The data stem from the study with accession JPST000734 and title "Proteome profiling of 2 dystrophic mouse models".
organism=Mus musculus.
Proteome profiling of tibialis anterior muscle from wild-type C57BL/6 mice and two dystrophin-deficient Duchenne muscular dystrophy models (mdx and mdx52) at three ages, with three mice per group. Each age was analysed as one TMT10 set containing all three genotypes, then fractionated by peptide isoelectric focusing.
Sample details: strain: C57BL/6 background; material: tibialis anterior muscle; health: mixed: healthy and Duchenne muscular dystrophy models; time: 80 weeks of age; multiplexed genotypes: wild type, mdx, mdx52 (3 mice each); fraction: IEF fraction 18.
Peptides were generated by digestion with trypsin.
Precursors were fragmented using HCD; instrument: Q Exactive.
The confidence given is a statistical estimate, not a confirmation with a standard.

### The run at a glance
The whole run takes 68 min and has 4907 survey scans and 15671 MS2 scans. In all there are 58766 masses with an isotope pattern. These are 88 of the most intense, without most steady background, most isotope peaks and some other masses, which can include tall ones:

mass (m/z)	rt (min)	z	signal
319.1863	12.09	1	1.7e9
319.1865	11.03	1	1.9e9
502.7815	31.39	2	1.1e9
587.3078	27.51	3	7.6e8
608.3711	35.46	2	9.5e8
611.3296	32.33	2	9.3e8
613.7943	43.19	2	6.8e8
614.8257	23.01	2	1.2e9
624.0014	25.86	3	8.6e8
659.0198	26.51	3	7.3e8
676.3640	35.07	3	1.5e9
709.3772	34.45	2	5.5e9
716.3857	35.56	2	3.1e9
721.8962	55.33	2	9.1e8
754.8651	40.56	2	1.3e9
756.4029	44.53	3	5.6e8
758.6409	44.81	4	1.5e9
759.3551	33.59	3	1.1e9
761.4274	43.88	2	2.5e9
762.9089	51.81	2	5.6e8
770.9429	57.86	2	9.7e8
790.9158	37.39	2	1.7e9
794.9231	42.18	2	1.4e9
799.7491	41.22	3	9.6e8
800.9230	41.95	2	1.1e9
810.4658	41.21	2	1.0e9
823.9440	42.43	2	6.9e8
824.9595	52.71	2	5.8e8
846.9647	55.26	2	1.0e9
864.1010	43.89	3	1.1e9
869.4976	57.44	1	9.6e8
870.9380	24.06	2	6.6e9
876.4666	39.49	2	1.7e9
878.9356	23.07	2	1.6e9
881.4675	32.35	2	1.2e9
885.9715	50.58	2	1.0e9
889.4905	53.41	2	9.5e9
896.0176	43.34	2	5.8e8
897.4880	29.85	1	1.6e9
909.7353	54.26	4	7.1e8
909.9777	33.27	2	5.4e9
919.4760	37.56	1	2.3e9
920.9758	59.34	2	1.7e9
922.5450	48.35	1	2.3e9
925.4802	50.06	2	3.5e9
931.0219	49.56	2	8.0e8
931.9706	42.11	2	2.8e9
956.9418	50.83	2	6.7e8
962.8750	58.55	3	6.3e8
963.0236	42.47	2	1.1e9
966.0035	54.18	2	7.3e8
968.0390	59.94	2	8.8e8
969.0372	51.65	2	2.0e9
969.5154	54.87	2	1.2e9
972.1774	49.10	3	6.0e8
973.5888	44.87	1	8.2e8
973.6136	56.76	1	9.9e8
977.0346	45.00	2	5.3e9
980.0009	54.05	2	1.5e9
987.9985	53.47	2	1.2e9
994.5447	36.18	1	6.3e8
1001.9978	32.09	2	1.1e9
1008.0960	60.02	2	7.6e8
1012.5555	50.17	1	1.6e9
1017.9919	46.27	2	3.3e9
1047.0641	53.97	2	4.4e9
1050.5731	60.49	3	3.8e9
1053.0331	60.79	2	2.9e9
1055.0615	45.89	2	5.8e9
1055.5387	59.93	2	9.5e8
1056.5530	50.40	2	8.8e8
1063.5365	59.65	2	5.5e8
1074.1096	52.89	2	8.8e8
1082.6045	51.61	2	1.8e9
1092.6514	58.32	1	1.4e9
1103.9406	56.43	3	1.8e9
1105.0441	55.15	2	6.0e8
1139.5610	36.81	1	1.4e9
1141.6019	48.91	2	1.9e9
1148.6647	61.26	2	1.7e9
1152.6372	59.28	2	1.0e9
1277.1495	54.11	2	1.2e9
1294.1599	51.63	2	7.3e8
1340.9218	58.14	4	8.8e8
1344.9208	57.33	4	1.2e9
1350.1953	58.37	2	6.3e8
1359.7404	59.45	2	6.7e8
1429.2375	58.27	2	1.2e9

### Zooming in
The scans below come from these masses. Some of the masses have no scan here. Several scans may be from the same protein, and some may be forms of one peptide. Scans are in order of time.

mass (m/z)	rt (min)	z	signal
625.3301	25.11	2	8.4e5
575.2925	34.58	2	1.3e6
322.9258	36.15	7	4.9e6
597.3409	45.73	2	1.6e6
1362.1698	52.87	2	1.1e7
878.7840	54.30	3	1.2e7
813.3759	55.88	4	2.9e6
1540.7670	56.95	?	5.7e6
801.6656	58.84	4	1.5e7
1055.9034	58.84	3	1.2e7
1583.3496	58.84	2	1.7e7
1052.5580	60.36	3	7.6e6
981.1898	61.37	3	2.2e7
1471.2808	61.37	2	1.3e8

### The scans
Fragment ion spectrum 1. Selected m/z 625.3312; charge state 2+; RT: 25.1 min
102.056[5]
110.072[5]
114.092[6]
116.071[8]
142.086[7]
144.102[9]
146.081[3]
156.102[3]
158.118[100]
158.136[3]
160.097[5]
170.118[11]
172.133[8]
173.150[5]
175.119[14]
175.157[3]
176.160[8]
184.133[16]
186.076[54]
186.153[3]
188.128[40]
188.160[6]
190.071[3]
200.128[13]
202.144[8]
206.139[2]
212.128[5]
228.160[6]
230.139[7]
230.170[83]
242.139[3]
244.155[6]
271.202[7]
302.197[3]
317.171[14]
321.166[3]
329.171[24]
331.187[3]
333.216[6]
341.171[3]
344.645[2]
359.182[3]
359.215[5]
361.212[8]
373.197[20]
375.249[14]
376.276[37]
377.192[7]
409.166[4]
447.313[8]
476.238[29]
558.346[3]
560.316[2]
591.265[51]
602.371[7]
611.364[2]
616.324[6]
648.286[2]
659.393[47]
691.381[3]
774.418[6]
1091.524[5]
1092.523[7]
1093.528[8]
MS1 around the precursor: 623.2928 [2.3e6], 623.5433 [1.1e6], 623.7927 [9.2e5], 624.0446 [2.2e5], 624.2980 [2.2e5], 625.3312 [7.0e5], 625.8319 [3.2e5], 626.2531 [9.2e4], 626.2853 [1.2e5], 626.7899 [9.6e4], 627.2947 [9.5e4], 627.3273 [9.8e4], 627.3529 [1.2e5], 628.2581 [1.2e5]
Sequence: [TMT6plex]-MDDGPEK[TMT6plex], 0.98
Source protein: Oxysterol-binding protein-related protein 2 (Osbpl2, Q8BX94)
Annotated peaks:
- E immonium, 102.056
- intact tag, 230.170
- a1, 333.216
- b1, 361.212
- y1, 376.276
- b2, 476.238
- b3, 591.265
- y3, 602.371
- parent-H2O++, 616.324
- b4, 648.286
- y4, 659.393
- y5, 774.418

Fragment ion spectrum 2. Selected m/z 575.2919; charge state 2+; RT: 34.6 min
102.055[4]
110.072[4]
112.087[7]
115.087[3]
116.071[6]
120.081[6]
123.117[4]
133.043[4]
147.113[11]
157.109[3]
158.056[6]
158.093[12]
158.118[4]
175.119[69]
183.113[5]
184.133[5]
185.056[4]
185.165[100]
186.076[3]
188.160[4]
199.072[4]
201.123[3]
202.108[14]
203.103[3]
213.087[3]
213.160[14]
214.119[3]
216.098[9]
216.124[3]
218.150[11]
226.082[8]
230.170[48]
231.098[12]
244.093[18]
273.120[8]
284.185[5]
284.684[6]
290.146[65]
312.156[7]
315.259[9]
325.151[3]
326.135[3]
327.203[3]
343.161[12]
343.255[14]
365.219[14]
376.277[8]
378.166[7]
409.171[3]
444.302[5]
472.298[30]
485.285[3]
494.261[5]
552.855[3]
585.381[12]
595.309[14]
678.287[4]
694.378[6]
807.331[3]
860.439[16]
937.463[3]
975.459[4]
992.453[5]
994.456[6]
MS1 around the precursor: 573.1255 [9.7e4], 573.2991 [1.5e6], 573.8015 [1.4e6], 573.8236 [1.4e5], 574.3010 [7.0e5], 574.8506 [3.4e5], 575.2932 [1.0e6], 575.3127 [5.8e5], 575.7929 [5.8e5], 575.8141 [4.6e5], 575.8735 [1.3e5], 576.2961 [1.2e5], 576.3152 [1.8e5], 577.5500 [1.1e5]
Sequence: [TMT6plex]-LELC[Carbamidomethyl]DN[Deamidated]R, 0.98
Source protein: Cytochrome b-c1 complex subunit 6, mitochondrial (Uqcrh, P99028)
Annotated peaks:
- E immonium, 102.055
- R-NH3 immonium, 112.087
- C(cam) immonium, 133.043
- y1-H2O, 157.109
- y1-NH3, 158.093
- y1, 175.119
- intact tag, 230.170
- y2-NH3, 273.120
- y2, 290.146
- a1, 315.259
- b1, 343.255
- a2, 444.302
- b2, 472.298
- b3, 585.381
- y5, 678.287
- y6, 807.331
- b5, 860.439
- b6, 975.459

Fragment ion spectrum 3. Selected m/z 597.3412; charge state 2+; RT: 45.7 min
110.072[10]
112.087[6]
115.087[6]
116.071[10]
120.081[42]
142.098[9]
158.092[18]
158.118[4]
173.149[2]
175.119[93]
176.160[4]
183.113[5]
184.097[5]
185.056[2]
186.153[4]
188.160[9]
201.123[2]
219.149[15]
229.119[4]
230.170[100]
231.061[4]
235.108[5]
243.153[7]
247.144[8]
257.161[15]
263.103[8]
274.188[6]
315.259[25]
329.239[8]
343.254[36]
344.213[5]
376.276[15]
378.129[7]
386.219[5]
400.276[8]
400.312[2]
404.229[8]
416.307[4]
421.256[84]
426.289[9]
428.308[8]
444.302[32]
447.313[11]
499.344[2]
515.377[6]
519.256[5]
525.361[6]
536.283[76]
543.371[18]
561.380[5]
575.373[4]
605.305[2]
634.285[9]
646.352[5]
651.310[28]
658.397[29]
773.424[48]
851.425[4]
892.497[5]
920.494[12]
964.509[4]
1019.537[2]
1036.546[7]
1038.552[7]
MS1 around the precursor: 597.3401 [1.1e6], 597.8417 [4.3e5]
Sequence: [TMT6plex]-LTVN[Deamidated]DFVR, 0.99
Source protein: Electrogenic aspartate/glutamate antiporter SLC25A12, mitochondrial (Slc25a12, Q8BH59) (or a close relative)
Annotated peaks:
- R-NH3 immonium, 112.087
- F immonium, 120.081
- y1-NH3, 158.092
- y1, 175.119
- int(TV-H2O), 183.113
- int(TV), 201.123
- int(FV-CO), 219.149
- intact tag, 230.170
- int(N[Deamidated]D), 231.061
- int(DF-CO), 235.108
- int(FV), 247.144
- y2-NH3, 257.161
- int(DF), 263.103
- y2, 274.188
- a1, 315.259
- b1, 343.254
- int(N[Deamidated]DF), 378.129
- y3-NH3, 404.229
- a2, 416.307
- y3, 421.256
- b2-H2O, 426.289
- b2, 444.302
- a3, 515.377
- y4-NH3, 519.256
- b3-H2O, 525.361
- y4, 536.283
- b3, 543.371
- y5-NH3, 634.285
- y5, 651.310
- b4, 658.397
- b5, 773.424
- y7, 851.425
- a6, 892.497
- b6, 920.494

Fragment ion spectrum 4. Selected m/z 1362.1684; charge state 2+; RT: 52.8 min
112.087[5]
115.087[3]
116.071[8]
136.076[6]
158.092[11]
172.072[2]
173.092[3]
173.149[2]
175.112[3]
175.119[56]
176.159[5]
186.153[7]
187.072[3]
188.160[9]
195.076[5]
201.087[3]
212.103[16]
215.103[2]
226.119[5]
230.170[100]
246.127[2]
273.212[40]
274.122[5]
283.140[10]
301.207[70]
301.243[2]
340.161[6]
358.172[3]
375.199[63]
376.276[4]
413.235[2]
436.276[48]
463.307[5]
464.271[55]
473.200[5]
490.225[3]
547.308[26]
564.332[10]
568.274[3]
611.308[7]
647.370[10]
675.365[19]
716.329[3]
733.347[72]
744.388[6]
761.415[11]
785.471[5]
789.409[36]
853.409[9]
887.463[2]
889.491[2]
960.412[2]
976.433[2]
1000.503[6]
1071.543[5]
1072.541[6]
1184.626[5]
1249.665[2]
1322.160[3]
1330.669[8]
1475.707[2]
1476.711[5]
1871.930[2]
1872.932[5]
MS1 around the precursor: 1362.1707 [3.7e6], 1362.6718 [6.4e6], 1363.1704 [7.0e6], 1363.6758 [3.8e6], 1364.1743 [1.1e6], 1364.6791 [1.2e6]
Sequence: [TMT6plex]-AYM[Oxidation]QNPNAIILC[Carbamidomethyl]IQDGSVDAER, 0.90
Source protein: Dynamin-like GTPase OPA1, mitochondrial (Opa1, P58281)
Annotated peaks:
- R-NH3 immonium, 112.087
- Y immonium, 136.076
- y1-NH3, 158.092
- int(AE-CO), 173.092
- y1, 175.119
- int(DA), 187.072
- int(AE), 201.087
- int(NP), 212.103
- int(VD), 215.103
- intact tag, 230.170
- int(LC[Carbamidomethyl]-CO), 246.127
- a1, 273.212
- int(LC[Carbamidomethyl]), 274.122
- int(PNA), 283.140
- b1, 301.207
- int(QNP), 340.161
- y3-NH3, 358.172
- y3, 375.199
- a2, 436.276
- b2, 464.271
- y4-NH3, 473.200
- y4, 490.225
- b3-CH4SO, 547.308
- b3, 611.308
- b4-CH4SO, 675.365
- y7, 733.347
- b5-CH4SO, 789.409
- b5, 853.409
- y9, 976.433
- b7-CH4SO, 1000.503
- b8-CH4SO, 1071.543
- b8-CH4SO isotope, 1072.541
- b9-CH4SO, 1184.626
- y13, 1475.707

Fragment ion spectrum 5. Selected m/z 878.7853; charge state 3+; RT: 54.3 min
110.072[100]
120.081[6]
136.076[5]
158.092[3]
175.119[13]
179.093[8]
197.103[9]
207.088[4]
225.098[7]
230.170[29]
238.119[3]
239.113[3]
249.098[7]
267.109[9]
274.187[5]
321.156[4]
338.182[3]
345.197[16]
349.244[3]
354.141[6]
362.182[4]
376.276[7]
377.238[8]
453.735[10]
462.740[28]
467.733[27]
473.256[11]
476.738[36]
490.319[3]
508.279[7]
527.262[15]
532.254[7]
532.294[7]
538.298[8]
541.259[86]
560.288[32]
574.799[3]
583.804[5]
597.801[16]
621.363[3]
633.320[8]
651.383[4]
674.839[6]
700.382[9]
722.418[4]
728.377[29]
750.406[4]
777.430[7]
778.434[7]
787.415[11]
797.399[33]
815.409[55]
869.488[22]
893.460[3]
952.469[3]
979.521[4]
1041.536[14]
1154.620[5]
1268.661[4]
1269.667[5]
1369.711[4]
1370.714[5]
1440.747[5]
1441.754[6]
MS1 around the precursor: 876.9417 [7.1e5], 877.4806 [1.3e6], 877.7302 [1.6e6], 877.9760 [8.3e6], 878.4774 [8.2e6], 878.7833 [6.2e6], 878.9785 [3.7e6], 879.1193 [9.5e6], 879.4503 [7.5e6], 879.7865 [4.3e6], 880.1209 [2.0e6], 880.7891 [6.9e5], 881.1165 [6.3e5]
Sequence: [TMT6plex]-DQSPASHEIATNLGDFAISLYR, 0.99
Source protein: Alpha-1-antitrypsin 1-5 (Serpina1e, Q00898) (or a close relative)
Annotated peaks:
- H immonium, 110.072
- F immonium, 120.081
- Y immonium, 136.076
- y1-NH3, 158.092
- y1, 175.119
- int(SH-CO), 197.103
- int(SH-H2O), 207.088
- int(SH), 225.098
- intact tag, 230.170
- int(HE-CO), 239.113
- int(HE-H2O), 249.098
- int(HE), 267.109
- y2-NH3, 321.156
- y2, 338.182
- b1, 345.197
- int(SHE), 354.141
- b7-H2O++, 467.733
- b2, 473.256
- b7++, 476.738
- b8-H2O++, 532.254
- a3, 532.294
- y4, 538.298
- b8++, 541.259
- b3, 560.288
- b9++, 597.801
- b10++, 633.320
- y5, 651.383
- b11-H2O++, 674.839
- a5, 700.382
- y6, 722.418
- b5, 728.377
- a6, 787.415
- b6, 815.409
- y7, 869.488
- b7, 952.469
- y9, 1041.536
- y10, 1154.620
- y11, 1268.661
- y11 isotope, 1269.667
- y12, 1369.711
- y12 isotope, 1370.714
- y13, 1440.747
- y13 isotope, 1441.754

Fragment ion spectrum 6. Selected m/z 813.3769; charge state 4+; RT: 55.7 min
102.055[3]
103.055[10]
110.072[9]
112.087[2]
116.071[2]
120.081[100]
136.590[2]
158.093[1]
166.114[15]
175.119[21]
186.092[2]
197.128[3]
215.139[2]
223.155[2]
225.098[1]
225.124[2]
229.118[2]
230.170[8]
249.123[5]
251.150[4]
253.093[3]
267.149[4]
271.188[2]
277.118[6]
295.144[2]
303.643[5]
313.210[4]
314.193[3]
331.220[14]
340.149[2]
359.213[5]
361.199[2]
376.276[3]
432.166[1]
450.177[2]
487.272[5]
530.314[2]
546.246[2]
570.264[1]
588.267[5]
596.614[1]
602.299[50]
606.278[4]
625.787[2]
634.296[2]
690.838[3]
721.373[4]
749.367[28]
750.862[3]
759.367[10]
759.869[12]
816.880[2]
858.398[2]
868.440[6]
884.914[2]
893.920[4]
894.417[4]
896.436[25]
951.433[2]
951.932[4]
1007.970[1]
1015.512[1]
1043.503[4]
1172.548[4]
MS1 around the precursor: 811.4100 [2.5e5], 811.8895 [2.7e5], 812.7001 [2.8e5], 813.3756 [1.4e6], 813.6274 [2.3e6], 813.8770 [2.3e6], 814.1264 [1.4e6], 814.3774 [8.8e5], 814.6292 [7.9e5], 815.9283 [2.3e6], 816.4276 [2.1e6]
Sequence: [TMT6plex]-EQDFFFELDAM[Oxidation]DHLQSFIADC[Carbamidomethyl]DRR, 0.99
Source protein: Putative RNA-binding protein Luc7-like 2 (Luc7l2, Q7TNC4)
Annotated peaks:
- E immonium, 102.055
- H immonium, 110.072
- R-NH3 immonium, 112.087
- F immonium, 120.081
- y1-NH3, 158.093
- y2++, 166.114
- y1, 175.119
- int(HL-CO), 223.155
- int(DH-CO), 225.098
- int(LD), 229.118
- intact tag, 230.170
- int(FE-CO), 249.123
- int(HL), 251.150
- int(DH), 253.093
- int(FF-CO), 267.149
- int(FE), 277.118
- int(FF), 295.144
- y4++, 303.643
- y2-H2O, 313.210
- y2-NH3, 314.193
- y2, 331.220
- b1, 359.213
- int(C[Carbamidomethyl]DR), 432.166
- b2, 487.272
- y9++, 570.264
- y4-H2O, 588.267
- b3, 602.299
- y4, 606.278
- y10-NH3++, 625.787
- y10++, 634.296
- y11++, 690.838
- a4, 721.373
- b4, 749.367
- y12-NH3++, 750.862
- y12++, 759.367
- y12++ isotope, 759.869
- y13++, 816.880
- a5, 868.440
- b5, 896.436
- a6, 1015.512
- b6, 1043.503
- b7, 1172.548

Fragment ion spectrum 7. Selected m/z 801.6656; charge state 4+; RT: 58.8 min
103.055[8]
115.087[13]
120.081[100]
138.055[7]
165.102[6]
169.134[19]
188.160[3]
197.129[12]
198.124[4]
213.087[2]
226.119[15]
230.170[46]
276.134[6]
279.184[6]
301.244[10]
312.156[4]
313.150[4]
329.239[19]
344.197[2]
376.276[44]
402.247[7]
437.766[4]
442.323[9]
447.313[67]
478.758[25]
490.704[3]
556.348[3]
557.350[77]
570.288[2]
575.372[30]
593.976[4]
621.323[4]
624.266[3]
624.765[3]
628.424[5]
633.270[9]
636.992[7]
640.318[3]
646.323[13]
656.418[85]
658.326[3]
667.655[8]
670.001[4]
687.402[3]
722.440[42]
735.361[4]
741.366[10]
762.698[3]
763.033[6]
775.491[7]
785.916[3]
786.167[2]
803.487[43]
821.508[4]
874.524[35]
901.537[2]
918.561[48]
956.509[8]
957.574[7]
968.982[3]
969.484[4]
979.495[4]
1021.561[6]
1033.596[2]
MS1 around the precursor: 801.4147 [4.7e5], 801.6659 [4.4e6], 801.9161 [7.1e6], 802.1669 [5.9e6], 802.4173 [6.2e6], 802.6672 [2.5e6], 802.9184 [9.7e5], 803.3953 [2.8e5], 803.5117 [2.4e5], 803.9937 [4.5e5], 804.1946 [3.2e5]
Sequence: [TMT6plex]-VIDVFAM[Oxidation]PQSGTGVSVEAVDPVFQAK[TMT6plex] with a calcium ion in place of two protons (+37.947 Da); the site is not settled, 0.90
Source protein: 26S proteasome non-ATPase regulatory subunit 14 (Psmd14, O35593)
Annotated peaks:
- F immonium, 120.081
- int(PV-CO), 169.134
- int(PV), 197.129
- int(PQ-CO), 198.124
- int(DP), 213.087
- int(PQ), 226.119
- intact tag, 230.170
- int(FQ), 276.134
- a1, 301.244
- int(VDP), 312.156
- int(PQS), 313.150
- b1, 329.239
- int(PVF), 344.197
- y1, 376.276
- b2, 442.323
- y2, 447.313
- b3, 557.350
- y3, 575.372
- a4, 628.424
- b4, 656.418
- y4, 722.440
- a5, 775.491
- b5, 803.487
- y5, 821.508
- b6, 874.524
- y6-NH3, 901.537
- y6, 918.561
- y17++, 979.495
- b7, 1021.561
- y7, 1033.596

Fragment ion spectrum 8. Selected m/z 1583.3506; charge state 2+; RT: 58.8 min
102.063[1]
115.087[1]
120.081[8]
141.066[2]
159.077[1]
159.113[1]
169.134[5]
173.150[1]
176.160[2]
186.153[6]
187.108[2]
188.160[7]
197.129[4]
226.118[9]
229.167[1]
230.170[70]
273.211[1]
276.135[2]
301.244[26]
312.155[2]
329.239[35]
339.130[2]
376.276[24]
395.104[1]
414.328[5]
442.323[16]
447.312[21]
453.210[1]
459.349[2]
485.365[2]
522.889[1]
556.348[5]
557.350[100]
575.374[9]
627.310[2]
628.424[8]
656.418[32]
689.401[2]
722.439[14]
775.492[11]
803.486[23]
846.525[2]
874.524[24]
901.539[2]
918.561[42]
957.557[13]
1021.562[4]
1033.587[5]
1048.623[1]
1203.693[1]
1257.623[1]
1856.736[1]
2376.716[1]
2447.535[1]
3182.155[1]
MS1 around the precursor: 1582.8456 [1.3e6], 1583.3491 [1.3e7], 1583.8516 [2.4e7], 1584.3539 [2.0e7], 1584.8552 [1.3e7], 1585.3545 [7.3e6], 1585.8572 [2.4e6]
Against scan 7, this peptide measures about 37.95 Da lighter. The peaks in common include scan 7's b6, b7, y1, y2, y3, y4, y6 and y7.
Sequence: [TMT6plex]-VIDVFAM[Oxidation]PQSGTGVSVEAVDPVFQAK[TMT6plex], 0.99
Source protein: 26S proteasome non-ATPase regulatory subunit 14 (Psmd14, O35593)
Annotated peaks:
- F immonium, 120.081
- int(GT-H2O), 141.066
- int(GT), 159.077
- int(VS-CO), 159.113
- int(PV-CO), 169.134
- int(VS), 187.108
- int(PV), 197.129
- int(PQ), 226.118
- intact tag, 230.170
- int(FQ), 276.135
- a1, 301.244
- int(VDP), 312.155
- b1, 329.239
- y1, 376.276
- a2, 414.328
- b2, 442.323
- y2, 447.312
- b3, 557.350
- y3, 575.374
- a4, 628.424
- b4, 656.418
- y4, 722.439
- a5, 775.492
- b5, 803.486
- a6, 846.525
- b6, 874.524
- y6-NH3, 901.539
- y6, 918.561
- b7-CH4SO, 957.557
- b7, 1021.562
- y7, 1033.587
- y9, 1203.693

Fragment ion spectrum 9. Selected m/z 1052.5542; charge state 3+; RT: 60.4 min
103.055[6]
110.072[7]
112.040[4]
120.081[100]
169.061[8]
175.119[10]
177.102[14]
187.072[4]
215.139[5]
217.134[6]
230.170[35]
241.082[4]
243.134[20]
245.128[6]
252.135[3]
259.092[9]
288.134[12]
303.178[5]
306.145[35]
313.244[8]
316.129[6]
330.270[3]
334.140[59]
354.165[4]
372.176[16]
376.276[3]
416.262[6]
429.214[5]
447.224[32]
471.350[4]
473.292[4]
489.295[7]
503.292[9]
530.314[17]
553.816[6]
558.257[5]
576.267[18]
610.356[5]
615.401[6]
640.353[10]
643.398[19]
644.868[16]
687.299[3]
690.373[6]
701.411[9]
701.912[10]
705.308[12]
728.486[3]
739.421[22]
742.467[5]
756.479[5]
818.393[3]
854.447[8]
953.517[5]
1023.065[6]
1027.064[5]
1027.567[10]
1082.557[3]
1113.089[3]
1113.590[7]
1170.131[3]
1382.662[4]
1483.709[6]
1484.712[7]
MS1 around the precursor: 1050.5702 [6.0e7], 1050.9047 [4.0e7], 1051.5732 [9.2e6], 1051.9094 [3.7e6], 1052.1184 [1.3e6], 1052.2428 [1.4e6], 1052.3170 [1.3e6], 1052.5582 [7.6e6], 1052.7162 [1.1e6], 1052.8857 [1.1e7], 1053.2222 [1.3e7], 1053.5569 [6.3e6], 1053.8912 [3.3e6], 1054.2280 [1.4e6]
Sequence: [Acetyl]-SGFLEELLGDK[TMT6plex]LVTGGGEEVDVHSLGAR, 0.99
Source protein: Nucleoredoxin (Nxn, P97346)
Annotated peaks:
- H immonium, 110.072
- F immonium, 120.081
- b2-H2O, 169.061
- y1, 175.119
- b2, 187.072
- int(LE-CO), 215.139
- intact tag, 230.170
- int(EE-H2O), 241.082
- int(LE), 243.134
- int(EE), 259.092
- y3, 303.178
- a3, 306.145
- b3-H2O, 316.129
- b3, 334.140
- int(LEE-H2O), 354.165
- int(LEE), 372.176
- y4, 416.262
- b4-H2O, 429.214
- b4, 447.224
- int(K[TMT6plex]L), 471.350
- int(DK[TMT6plex]), 473.292
- y5, 503.292
- int(GDK[TMT6plex]), 530.314
- b5-H2O, 558.257
- b5, 576.267
- y6, 640.353
- int(LGDK[TMT6plex]), 643.398
- b6-H2O, 687.299
- b6, 705.308
- y7, 739.421
- b7, 818.393
- y8, 854.447
- y9, 953.517
- y18++, 1027.064
- y18++ isotope, 1027.567
- y10, 1082.557
- y20++, 1113.089
- y20++ isotope, 1113.590
- y14, 1382.662
- y15, 1483.709
- y15 isotope, 1484.712

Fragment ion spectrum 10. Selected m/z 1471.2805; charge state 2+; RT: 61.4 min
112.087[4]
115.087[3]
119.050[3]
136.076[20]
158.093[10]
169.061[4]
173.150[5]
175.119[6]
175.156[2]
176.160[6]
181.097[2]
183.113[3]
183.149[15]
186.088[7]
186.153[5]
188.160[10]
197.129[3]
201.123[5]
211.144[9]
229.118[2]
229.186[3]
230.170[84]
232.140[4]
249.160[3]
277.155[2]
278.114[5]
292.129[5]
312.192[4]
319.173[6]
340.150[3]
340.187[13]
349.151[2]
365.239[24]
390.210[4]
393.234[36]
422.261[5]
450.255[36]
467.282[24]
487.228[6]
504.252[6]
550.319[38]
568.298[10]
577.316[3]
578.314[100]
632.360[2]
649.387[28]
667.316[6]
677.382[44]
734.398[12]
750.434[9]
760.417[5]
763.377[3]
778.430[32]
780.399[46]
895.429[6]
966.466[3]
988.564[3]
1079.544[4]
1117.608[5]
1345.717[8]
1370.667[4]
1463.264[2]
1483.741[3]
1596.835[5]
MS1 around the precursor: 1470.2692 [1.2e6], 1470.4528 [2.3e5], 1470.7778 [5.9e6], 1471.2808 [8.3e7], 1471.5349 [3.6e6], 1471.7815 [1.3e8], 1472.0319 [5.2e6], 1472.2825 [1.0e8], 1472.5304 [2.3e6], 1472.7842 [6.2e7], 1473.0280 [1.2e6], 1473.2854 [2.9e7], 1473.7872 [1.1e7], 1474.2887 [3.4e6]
Sequence: [TMT6plex]-YGQVTPLEIDILYQLADLYNASGR, 0.99
Source protein: Electrogenic aspartate/glutamate antiporter SLC25A12, mitochondrial (Slc25a12, Q8BH59)
Annotated peaks:
- R-NH3 immonium, 112.087
- Y immonium, 136.076
- y1-NH3, 158.093
- y1, 175.119
- int(VT-H2O), 183.113
- int(PL-CO), 183.149
- int(GQ), 186.088
- int(VT), 201.123
- int(PL), 211.144
- int(ID), 229.118
- intact tag, 230.170
- y2, 232.140
- int(LY-CO), 249.160
- int(LY), 277.155
- int(YN), 278.114
- int(YQ), 292.129
- int(TPL), 312.192
- y3, 319.173
- int(PLE), 340.187
- int(YNA), 349.151
- a1, 365.239
- y4, 390.210
- b1, 393.234
- a2, 422.261
- b2, 450.255
- y5-NH3, 487.228
- y5, 504.252
- a3, 550.319
- int(PLEID), 568.298
- b3, 578.314
- a4, 649.387
- y6, 667.316
- b4, 677.382
- a5, 750.434
- b5-H2O, 760.417
- y7-NH3, 763.377
- b5, 778.430
- y7, 780.399
- y8, 895.429
- y9, 966.466
- b7, 988.564
- y10, 1079.544
- b8, 1117.608
- b10, 1345.717
- y12, 1370.667
- y13, 1483.741
- y14, 1596.835

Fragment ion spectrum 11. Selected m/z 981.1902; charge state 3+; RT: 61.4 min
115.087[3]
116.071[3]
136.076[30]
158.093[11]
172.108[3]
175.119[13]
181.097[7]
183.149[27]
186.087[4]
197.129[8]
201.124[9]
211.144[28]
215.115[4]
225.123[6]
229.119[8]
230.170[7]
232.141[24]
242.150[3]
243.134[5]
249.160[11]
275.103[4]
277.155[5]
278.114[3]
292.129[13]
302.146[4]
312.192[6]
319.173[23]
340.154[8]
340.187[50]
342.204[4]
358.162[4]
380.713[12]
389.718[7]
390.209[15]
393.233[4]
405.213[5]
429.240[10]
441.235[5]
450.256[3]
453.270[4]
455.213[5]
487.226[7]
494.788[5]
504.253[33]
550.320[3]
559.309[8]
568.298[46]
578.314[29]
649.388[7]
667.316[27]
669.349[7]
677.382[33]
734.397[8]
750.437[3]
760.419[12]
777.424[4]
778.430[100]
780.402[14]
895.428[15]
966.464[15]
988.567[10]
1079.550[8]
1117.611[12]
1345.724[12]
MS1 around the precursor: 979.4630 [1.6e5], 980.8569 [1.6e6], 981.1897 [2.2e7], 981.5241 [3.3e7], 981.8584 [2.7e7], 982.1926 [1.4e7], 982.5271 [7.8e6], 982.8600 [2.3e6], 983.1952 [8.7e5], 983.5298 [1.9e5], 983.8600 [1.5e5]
The same neutral mass as scan 10, at another charge and at about the same time. Shared peaks include scan 10's y3, y4, y5, y6, y7, y8, y9 and y10.
Sequence: [TMT6plex]-YGQVTPLEIDILYQLADLYNASGR, 0.99
Source protein: Electrogenic aspartate/glutamate antiporter SLC25A12, mitochondrial (Slc25a12, Q8BH59)
Annotated peaks:
- Y immonium, 136.076
- y1-NH3, 158.093
- y1, 175.119
- int(PL-CO), 183.149
- int(GQ), 186.087
- int(VT), 201.124
- int(PL), 211.144
- y2-NH3, 215.115
- int(LE-H2O), 225.123
- int(ID), 229.119
- intact tag, 230.170
- y2, 232.141
- int(QL), 242.150
- int(LE), 243.134
- int(LY-CO), 249.160
- int(LY), 277.155
- int(YN), 278.114
- int(YQ), 292.129
- y3-NH3, 302.146
- int(TPL), 312.192
- y3, 319.173
- int(EID-H2O), 340.154
- int(PLE), 340.187
- int(IDI), 342.204
- int(EID), 358.162
- y4, 390.209
- b1, 393.233
- int(LYQ), 405.213
- int(TPLE), 441.235
- b2, 450.256
- int(PLEI), 453.270
- y5-NH3, 487.226
- y5, 504.253
- a3, 550.320
- int(PLEID), 568.298
- b3, 578.314
- a4, 649.388
- y6, 667.316
- b4, 677.382
- a5, 750.437
- b5-H2O, 760.419
- b5, 778.430
- y7, 780.402
- y8, 895.428
- y9, 966.464
- b7, 988.567
- y10, 1079.550
- b8, 1117.611
- b10, 1345.724

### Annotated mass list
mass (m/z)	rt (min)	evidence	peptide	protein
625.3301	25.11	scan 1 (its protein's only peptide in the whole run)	[TMT6plex]-MDDGPEK[TMT6plex]	Osbpl2 (rests on one peptide)
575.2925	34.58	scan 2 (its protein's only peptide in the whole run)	[TMT6plex]-LELC[Carbamidomethyl]DN[Deamidated]R	Uqcrh (rests on one peptide)
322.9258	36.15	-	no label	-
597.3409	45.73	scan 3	[TMT6plex]-LTVN[Deamidated]DFVR	Slc25a12 (or a close relative)
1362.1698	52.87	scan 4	[TMT6plex]-AYM[Oxidation]QNPNAIILC[Carbamidomethyl]IQDGSVDAER	Opa1
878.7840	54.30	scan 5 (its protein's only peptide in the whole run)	[TMT6plex]-DQSPASHEIATNLGDFAISLYR	Serpina1e (or a close relative) (rests on one peptide)
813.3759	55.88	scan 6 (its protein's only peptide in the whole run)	[TMT6plex]-EQDFFFELDAM[Oxidation]DHLQSFIADC[Carbamidomethyl]DRR	Luc7l2 (rests on one peptide)
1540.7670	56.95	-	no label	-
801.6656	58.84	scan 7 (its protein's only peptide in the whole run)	[TMT6plex]-VIDVFAM[Oxidation]PQSGTGVSVEAVDPVFQAK[TMT6plex] with a calcium ion in place of two protons (+37.947 Da); the site is not settled	Psmd14 (rests on one peptide)
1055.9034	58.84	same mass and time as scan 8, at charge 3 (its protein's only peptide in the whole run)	[TMT6plex]-VIDVFAM[Oxidation]PQSGTGVSVEAVDPVFQAK[TMT6plex]	Psmd14 (rests on one peptide)
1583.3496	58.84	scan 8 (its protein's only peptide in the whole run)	[TMT6plex]-VIDVFAM[Oxidation]PQSGTGVSVEAVDPVFQAK[TMT6plex]	Psmd14 (rests on one peptide)
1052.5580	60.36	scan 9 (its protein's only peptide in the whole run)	[Acetyl]-SGFLEELLGDK[TMT6plex]LVTGGGEEVDVHSLGAR	Nxn (rests on one peptide)
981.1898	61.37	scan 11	[TMT6plex]-YGQVTPLEIDILYQLADLYNASGR	Slc25a12
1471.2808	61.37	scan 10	[TMT6plex]-YGQVTPLEIDILYQLADLYNASGR	Slc25a12

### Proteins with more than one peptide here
- Scans 3, 10 and 11: 2 peptides of Electrogenic aspartate/glutamate antiporter SLC25A12, mitochondrial (Slc25a12, Q8BH59). These scans cover residues 260-283 and 407-414 of its 677 residues. 1 of the peptides could also come from a close relative.